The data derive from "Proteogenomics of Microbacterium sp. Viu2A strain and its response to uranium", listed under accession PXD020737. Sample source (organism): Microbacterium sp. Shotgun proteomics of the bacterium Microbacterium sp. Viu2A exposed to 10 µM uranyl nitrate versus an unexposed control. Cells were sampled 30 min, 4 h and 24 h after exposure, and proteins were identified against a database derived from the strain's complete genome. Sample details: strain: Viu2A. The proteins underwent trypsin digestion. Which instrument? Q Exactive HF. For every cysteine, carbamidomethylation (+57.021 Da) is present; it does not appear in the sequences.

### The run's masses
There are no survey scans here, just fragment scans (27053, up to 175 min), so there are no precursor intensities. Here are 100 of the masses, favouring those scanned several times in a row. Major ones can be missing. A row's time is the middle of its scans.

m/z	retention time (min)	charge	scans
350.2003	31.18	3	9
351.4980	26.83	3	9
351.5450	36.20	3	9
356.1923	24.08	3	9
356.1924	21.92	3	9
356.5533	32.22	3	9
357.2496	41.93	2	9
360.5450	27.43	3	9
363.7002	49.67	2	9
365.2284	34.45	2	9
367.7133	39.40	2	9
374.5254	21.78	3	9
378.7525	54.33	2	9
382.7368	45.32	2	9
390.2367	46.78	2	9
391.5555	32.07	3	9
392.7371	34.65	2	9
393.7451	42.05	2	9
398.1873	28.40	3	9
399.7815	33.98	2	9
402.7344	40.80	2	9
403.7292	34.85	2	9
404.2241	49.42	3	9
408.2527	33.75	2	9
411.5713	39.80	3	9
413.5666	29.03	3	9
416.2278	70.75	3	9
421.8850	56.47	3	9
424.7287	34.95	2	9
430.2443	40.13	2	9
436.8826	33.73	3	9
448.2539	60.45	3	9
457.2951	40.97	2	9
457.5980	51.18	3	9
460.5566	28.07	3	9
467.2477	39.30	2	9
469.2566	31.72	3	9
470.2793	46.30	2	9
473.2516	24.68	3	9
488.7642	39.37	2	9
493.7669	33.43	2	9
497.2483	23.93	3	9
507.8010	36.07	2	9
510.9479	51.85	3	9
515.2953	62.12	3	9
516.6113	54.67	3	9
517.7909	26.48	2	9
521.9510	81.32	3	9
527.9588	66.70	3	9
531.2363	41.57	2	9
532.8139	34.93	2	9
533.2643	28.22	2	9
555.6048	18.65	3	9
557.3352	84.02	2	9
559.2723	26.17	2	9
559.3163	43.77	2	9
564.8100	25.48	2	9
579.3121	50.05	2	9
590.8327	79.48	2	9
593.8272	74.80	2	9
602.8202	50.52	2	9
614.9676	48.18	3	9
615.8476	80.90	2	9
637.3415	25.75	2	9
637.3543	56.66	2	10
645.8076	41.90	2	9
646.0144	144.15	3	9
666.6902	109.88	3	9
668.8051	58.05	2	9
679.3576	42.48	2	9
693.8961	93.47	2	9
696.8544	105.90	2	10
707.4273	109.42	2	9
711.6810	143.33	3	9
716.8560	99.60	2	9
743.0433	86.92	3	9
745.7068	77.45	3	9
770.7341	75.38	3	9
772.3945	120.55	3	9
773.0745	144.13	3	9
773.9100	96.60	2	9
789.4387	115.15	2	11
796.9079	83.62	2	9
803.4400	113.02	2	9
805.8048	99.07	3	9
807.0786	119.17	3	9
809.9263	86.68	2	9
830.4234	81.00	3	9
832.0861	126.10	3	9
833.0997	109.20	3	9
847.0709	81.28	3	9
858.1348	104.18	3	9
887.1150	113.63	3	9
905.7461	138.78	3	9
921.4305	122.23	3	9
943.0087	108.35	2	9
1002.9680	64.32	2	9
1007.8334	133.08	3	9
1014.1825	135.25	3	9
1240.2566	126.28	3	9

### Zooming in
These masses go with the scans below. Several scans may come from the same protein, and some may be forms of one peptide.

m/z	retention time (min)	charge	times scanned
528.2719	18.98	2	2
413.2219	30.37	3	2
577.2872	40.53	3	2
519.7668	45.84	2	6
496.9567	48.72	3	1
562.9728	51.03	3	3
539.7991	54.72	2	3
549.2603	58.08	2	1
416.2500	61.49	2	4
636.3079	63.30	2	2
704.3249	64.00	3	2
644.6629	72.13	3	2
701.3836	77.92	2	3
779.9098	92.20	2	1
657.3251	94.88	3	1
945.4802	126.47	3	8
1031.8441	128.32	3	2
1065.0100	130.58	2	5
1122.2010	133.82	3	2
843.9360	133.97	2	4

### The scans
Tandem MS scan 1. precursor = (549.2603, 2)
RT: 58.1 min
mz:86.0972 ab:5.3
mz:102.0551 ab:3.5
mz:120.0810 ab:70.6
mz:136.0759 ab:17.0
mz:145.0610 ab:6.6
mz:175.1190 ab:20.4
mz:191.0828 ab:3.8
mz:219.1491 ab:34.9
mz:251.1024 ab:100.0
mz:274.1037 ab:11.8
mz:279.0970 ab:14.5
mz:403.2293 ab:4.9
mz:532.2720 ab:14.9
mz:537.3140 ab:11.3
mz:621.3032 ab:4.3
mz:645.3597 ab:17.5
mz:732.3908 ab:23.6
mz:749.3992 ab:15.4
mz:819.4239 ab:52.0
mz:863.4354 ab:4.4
Peak annotations:
86.0972,Imm-L/I
102.0551,Imm-E
136.0759,Imm-Y
175.1190,y1
251.1024,a2
279.0970,b2
403.2293,y3
532.2720,y4
645.3597,y5
732.3908,y6
819.4239,y7
Assignment: DYSSLEIDR
Confidence: 0.99
Next best: none

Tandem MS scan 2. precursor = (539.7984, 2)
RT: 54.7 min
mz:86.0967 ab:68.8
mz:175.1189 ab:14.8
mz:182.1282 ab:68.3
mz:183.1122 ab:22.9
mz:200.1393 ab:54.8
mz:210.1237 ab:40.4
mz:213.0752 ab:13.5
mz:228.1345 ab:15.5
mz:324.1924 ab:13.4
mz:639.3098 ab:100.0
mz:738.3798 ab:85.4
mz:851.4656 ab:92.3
Peak annotations:
86.0967,Imm-L/I
175.1189,y1
200.1393,a2
210.1237,b2-H2O
228.1345,b2
324.1924,b3-NH3
639.3098,y5
738.3798,y6
851.4656,y7
Assignment: QVIVSTFER
Confidence: 0.99
Next best: none

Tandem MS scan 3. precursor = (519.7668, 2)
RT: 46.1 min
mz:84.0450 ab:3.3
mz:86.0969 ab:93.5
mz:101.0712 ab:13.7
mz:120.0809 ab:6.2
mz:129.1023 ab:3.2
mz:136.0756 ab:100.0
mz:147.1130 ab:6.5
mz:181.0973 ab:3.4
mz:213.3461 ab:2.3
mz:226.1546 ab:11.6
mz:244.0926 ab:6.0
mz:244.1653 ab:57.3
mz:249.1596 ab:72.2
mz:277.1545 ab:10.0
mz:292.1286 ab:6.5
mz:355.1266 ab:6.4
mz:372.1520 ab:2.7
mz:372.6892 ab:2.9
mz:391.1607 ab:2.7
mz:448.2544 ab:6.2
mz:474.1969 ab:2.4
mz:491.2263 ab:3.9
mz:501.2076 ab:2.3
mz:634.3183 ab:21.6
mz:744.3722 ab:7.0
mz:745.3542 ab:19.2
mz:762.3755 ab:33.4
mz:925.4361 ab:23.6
Peak annotations:
84.0450,Imm-Q-NH3
86.0969,Imm-L/I
101.0712,Imm-Q
120.0809,Imm-F
129.1023,y1-H2O
136.0756,Imm-Y
147.1130,y1
226.1546,y2-H2O
244.0926,int QD
244.1653,y2
249.1596,a2
277.1545,b2
292.1286,int YQ
372.1520,int QDAG
372.6892,y7-H2O++
391.1607,int DAGF
448.2544,y4
634.3183,y6
744.3722,y7-H2O
745.3542,y7-NH3
762.3755,y7
925.4361,y8
Assignment: IYQDAGFPK
Confidence: 0.99
Next best: none

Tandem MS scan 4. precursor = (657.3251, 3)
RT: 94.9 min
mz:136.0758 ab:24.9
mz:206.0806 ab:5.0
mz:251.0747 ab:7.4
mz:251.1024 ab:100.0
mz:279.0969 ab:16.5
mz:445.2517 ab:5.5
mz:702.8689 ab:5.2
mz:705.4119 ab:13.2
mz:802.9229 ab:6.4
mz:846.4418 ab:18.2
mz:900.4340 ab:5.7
Peak annotations:
136.0758,Imm-Y
251.1024,a2
279.0969,b2
445.2517,y4
702.8689,y12++
705.4119,y6
802.9229,y14++
846.4418,y15++
Assignment: DYSSLEIDRADLFGNVR
Confidence: 0.90
Next best: none

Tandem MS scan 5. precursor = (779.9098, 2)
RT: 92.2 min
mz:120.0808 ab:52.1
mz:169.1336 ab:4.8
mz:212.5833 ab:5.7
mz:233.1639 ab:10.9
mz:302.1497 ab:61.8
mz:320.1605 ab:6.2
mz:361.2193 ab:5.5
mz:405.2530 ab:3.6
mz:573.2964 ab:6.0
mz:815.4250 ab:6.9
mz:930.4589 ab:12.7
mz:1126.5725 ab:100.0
Peak annotations:
120.0808,Imm-F
302.1497,b3-H2O
320.1605,b3
361.2193,y3
573.2964,y5
815.4250,y7
930.4589,y8
1126.5725,y10
Assignment: ATFIPVDELPDSVR
Confidence: 0.90
Next best: none

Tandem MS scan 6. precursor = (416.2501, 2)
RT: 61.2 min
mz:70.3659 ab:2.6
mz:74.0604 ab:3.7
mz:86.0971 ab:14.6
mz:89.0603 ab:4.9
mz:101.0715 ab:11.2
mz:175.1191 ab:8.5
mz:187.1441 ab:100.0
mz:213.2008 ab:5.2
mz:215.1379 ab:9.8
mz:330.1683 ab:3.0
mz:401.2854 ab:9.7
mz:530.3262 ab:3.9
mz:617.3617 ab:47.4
Peak annotations:
74.0604,a1
86.0971,Imm-L/I
175.1191,y1
187.1441,a2
215.1379,b2
401.2854,y3
530.3262,y4
617.3617,y5
Assignment: TLSELLR
Confidence: 0.99
Next best: none

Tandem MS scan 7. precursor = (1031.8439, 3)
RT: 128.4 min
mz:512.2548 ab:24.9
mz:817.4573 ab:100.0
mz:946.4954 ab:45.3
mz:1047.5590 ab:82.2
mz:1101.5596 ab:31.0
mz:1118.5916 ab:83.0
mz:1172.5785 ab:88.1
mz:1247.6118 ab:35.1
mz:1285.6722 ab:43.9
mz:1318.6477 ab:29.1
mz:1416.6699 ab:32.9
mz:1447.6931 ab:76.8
Peak annotations:
817.4573,y7
946.4954,y8
1047.5590,y9
1101.5596,b11
1118.5916,y10
1172.5785,b12
1247.6118,y11
1285.6722,b13
1318.6477,y12
1447.6931,y13
Assignment: VVTKADGSEDVAIMMVEAEATEGSWNLIK
Confidence: 0.90
Next best: none

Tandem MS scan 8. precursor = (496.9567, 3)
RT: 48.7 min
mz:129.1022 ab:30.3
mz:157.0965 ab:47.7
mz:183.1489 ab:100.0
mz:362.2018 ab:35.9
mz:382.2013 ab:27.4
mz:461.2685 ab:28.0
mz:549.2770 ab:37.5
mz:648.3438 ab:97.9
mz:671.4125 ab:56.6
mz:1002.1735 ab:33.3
Peak annotations:
129.1022,y1-H2O
362.2018,y3
461.2685,y4
549.2770,b4
648.3438,b5
671.4125,y6
Assignment: TRYQVVAPIVSQK
Confidence: 0.90
Next best: none

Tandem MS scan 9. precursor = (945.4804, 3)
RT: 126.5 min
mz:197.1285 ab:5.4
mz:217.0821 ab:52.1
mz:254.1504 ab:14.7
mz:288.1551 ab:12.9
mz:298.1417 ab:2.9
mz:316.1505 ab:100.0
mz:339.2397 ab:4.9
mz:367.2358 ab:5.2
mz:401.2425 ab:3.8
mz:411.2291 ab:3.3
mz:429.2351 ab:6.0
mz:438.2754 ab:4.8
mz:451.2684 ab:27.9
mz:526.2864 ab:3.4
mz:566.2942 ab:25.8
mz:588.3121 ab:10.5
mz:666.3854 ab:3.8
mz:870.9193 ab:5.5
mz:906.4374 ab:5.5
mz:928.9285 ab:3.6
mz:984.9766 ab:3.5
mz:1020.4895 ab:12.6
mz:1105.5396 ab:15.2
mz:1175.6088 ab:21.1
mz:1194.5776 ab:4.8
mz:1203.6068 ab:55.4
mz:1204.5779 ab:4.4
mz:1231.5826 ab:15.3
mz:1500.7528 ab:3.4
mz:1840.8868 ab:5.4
Peak annotations:
197.1285,int PV
217.0821,b2
254.1504,int PVG
288.1551,a3
298.1417,b3-H2O
316.1505,b3
367.2358,int LPVG
401.2425,a4
411.2291,b4-H2O
429.2351,b4
438.2754,int PVGLA
451.2684,y3
526.2864,b5
566.2942,y4
588.3121,y9++
870.9193,y14++
906.4374,y7
984.9766,y16++
1020.4895,y17++
1105.5396,y19++
1175.6088,y9
1203.6068,y21++
Assignment: TDVLPVGLALDEFSSDIRPQDDLYR
Confidence: 0.99
Next best: none

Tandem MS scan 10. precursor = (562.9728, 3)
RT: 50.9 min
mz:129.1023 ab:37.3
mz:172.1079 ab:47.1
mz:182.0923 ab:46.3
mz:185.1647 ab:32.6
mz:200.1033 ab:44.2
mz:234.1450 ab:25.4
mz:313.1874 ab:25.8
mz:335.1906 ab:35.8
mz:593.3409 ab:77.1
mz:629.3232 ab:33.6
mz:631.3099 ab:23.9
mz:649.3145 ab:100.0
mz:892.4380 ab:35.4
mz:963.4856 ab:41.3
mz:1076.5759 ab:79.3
Peak annotations:
129.1023,y1-H2O
172.1079,a2
182.0923,b2-H2O
200.1033,b2
234.1450,y2
313.1874,int IQA
335.1906,y3
593.3409,b6-H2O
629.3232,y13-H2O++
631.3099,y7-H2O
649.3145,y7
892.4380,y9
963.4856,y10
Assignment: QAVIQALADKGAADTSK
Confidence: 0.90
Next best: none

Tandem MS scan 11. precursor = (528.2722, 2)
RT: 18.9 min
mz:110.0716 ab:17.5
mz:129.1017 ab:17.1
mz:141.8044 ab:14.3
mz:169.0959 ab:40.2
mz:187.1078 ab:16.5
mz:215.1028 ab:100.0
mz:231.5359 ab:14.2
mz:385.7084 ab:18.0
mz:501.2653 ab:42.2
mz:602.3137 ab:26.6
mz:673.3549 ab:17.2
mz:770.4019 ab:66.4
Peak annotations:
129.1017,y1-H2O
169.0959,int AP
187.1078,a2
215.1028,b2
385.7084,y7++
501.2653,y4
602.3137,y5
673.3549,y6
770.4019,y7
Assignment: VDAPATPEQK
Confidence: 0.99
Next best: none

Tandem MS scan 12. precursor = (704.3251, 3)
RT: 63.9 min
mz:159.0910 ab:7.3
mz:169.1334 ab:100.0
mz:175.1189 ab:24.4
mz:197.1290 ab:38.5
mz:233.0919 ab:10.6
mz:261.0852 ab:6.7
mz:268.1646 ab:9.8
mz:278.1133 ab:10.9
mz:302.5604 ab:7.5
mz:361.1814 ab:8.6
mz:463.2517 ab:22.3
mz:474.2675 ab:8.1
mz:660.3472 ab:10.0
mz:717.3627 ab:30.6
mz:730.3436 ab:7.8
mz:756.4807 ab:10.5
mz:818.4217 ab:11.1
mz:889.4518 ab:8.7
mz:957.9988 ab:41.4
Peak annotations:
159.0910,Imm-W
175.1189,y1
261.0852,b2-NH3
278.1133,b2
361.1814,y3
474.2675,y4
660.3472,y5
717.3627,y6
818.4217,y7
889.4518,y8
Assignment: YNPPHGGPADTDATGWIADR
Confidence: 0.90
Next best: none

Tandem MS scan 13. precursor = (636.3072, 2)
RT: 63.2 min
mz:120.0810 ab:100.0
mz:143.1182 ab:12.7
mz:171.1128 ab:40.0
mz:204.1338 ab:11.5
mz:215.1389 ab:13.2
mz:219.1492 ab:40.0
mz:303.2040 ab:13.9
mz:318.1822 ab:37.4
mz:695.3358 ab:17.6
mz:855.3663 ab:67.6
Peak annotations:
120.0810,Imm-F
143.1182,a2
171.1128,b2
204.1338,y2
303.2040,y3
318.1822,b3
695.3358,y7
855.3663,y8
Assignment: VAFVCGYGDVGK
Confidence: 0.99
Next best: none

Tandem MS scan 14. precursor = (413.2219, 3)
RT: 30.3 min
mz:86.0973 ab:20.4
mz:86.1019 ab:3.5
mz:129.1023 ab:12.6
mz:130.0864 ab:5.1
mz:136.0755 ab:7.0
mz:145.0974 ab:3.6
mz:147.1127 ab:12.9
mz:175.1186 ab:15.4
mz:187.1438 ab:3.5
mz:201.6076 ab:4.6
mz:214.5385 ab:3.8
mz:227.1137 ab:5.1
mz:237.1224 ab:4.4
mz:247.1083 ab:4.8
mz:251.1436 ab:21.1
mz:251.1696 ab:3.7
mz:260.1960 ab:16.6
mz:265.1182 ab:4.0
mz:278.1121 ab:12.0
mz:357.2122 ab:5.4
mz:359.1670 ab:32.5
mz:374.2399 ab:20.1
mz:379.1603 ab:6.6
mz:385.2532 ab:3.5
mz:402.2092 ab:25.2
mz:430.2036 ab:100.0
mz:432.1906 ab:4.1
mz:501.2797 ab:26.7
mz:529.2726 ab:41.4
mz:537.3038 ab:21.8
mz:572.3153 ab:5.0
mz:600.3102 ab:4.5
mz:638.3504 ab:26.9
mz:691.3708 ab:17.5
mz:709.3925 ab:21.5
Peak annotations:
86.0973,Imm-L/I
129.1023,y1-H2O
130.0864,y1-NH3
136.0755,Imm-Y
147.1127,y1
227.1137,b2-NH3
237.1224,int TY-CO
247.1083,int TY-H2O
260.1960,y2
265.1182,int TY
278.1121,int YN
357.2122,y3-NH3
359.1670,b3
374.2399,y3
379.1603,int TYN
402.2092,a4
430.2036,b4
501.2797,a5
529.2726,b5
537.3038,y4
572.3153,a6
600.3102,b6
638.3504,y5
691.3708,y6-H2O
709.3925,y6
Assignment: SRDAVATYNLK
Confidence: 0.99
Next best: none

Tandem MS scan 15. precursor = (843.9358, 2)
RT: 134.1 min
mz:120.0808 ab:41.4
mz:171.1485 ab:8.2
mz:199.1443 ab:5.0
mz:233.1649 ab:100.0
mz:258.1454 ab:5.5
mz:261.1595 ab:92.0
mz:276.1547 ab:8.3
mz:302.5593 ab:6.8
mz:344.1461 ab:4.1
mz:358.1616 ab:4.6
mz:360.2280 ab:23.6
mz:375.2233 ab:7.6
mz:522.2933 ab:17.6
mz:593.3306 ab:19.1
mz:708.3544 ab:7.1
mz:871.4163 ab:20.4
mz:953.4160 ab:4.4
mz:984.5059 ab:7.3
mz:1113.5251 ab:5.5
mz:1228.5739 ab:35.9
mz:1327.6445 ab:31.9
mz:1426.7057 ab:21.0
Peak annotations:
120.0808,Imm-F
171.1485,int VV-CO
199.1443,int VV
233.1649,a2
258.1454,y2-H2O
261.1595,b2
276.1547,y2
344.1461,int VDE
358.1616,int DEL
360.2280,b3
375.2233,y3
522.2933,y4
593.3306,y5
708.3544,y6
871.4163,y7
984.5059,y8
1228.5739,y10
1327.6445,y11
1426.7057,y12
Assignment: FIVVDELYDAFVEK
Confidence: 0.99
Next best: none

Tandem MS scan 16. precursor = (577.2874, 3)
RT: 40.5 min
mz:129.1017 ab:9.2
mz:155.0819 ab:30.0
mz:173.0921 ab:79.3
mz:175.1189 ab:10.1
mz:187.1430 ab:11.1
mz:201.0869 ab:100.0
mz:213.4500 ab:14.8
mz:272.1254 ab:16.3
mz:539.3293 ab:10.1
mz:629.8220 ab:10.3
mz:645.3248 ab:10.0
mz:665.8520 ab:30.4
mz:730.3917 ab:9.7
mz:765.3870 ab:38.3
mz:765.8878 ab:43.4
Peak annotations:
173.0921,a2
175.1189,y1
201.0869,b2
272.1254,b3
629.8220,y11++
765.3870,y14++
765.8878,y14++ iso1
Assignment: AEAEADAERITAQAQR
Confidence: 0.90
Next best: none

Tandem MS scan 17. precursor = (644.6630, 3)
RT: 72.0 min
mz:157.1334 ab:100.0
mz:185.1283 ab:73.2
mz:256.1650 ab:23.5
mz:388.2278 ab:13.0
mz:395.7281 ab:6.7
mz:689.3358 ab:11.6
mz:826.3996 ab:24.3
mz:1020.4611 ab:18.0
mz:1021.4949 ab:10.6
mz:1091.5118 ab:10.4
Peak annotations:
157.1334,a2
185.1283,b2
256.1650,b3
388.2278,y3
689.3358,y5
826.3996,y6
1091.5118,y9
Assignment: AIALETELAGHHWDNVR
Confidence: 0.90
Next best: none

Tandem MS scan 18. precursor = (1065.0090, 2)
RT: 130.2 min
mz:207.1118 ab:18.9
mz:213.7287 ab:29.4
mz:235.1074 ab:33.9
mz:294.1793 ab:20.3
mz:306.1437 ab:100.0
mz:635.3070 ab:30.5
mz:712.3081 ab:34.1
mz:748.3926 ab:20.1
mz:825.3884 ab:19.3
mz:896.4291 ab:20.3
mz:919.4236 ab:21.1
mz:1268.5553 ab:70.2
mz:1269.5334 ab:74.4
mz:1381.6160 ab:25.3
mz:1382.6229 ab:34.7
Peak annotations:
207.1118,a2
235.1074,b2
294.1793,y2
306.1437,b3
635.3070,b6
712.3081,y6
748.3926,b7
825.3884,y7
896.4291,y8
1268.5553,y12
1381.6160,y13
1382.6229,y13 iso1
Assignment: YAALTDILGAEDALGDMDFK
Confidence: 0.90
Next best: none

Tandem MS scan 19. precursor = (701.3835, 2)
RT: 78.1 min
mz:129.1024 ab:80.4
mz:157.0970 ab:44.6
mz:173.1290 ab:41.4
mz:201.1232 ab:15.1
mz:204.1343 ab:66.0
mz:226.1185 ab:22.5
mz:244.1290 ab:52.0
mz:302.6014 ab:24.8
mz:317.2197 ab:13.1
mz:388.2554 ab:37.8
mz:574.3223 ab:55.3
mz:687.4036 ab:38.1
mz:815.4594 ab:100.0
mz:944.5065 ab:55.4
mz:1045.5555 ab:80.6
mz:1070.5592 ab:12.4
Peak annotations:
129.1024,a2
157.0970,b2
173.1290,int SL-CO
201.1232,int SL
204.1343,y2
226.1185,b3-H2O
244.1290,b3
317.2197,y3
388.2554,y4
574.3223,y6
687.4036,y7
815.4594,y9
944.5065,y10
1045.5555,y11
Assignment: GVSLTEGALGEAIGK
Confidence: 0.99
Next best: none

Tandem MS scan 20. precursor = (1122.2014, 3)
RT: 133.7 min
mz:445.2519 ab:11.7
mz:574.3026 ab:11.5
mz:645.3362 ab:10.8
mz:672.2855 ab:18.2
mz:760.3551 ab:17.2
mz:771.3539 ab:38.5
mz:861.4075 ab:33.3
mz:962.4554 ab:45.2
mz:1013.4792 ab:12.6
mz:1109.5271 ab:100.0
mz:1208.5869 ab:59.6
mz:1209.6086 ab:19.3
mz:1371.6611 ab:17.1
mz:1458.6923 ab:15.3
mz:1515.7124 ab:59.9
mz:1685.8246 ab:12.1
Peak annotations:
445.2519,y4
574.3026,y5
645.3362,y6
672.2855,b7
760.3551,y7
771.3539,b8
861.4075,y8
962.4554,y9
1013.4792,b10
1109.5271,y10
Assignment: VADEDAAVELANDTTFGLGSYIFTTDAEQAAR isolated at M+3
Confidence: 0.90
Next best: none

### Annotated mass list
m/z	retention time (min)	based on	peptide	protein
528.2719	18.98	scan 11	VDAPATPEQK	pgm
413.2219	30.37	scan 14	SRDAVATYNLK	Peptidase M13 (A0AAD3X4Q1)
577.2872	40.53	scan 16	AEAEADAERITAQAQR	Cell division initiation protein (A0A4Y4B7L8)
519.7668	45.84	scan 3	IYQDAGFPK	NAD-dependent succinate-semialdehyde dehydrogenase (A0AAD3X368)
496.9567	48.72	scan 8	TRYQVVAPIVSQK	uvrA
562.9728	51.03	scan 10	QAVIQALADKGAADTSK	Glycosyl transferase (A0AAD4A058)
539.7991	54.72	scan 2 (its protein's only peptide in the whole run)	QVIVSTFER	DUF4259 domain-containing protein (A0AAJ5SHS2) (rests on one peptide)
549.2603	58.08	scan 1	DYSSLEIDR	Peptidase M13 (A0AAD3X4Q1)
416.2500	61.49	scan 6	TLSELLR	Phosphate-specific transport system accessory protein PhoU (A0A4Y4B596)
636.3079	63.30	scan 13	VAFVCGYGDVGK	ahcY
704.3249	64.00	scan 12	YNPPHGGPADTDATGWIADR	pgm
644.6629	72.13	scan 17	AIALETELAGHHWDNVR	Peptidase M13 (A0AAD3X4Q1)
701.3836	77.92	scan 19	GVSLTEGALGEAIGK	Peptidase M13 (A0AAD3X4Q1)
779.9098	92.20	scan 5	ATFIPVDELPDSVR	dut
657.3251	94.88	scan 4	DYSSLEIDRADLFGNVR	Peptidase M13 (A0AAD3X4Q1)
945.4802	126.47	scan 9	TDVLPVGLALDEFSSDIRPQDDLYR	Peptidase M13 (A0AAD3X4Q1)
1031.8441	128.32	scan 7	VVTKADGSEDVAIMMVEAEATEGSWNLIK	a variant or close relative of pnp
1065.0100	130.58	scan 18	YAALTDILGAEDALGDMDFK	pnp
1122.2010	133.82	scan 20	VADEDAAVELANDTTFGLGSYIFTTDAEQAAR isolated at M+3	NAD-dependent succinate-semialdehyde dehydrogenase (A0AAD3X368)
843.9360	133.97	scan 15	FIVVDELYDAFVEK	NAD-dependent succinate-semialdehyde dehydrogenase (A0AAD3X368)

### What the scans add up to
- Scans 1, 4, 9, 14, 17 and 19: 6 peptides of Peptidase M13 (F6W70_01225, A0AAD3X4Q1, Microbacterium maritypicum). These scans cover residues 2-26, 197-224, 323-337 and 400-416 of its 654 residues.
- Scans 3, 15 and 20: 3 peptides of NAD-dependent succinate-semialdehyde dehydrogenase (F6W70_03230, A0AAD3X368, Microbacterium maritypicum). These scans cover residues 172-180, 271-284 and 370-401 of its 454 residues.
- Scans 7 and 18: 2 peptides of Polyribonucleotide nucleotidyltransferase (pnp, A0A4Y4B6L8, Microbacterium maritypicum) or of its close relatives.
- Scans 11 and 12: 2 peptides of Phosphoglucomutase (Alpha-D-glucose-1,6-bisphosphate-dependent) (pgm, A0ACD4B4C6, Microbacterium maritypicum). These scans cover residues 159-178 and 450-459 of its 547 residues.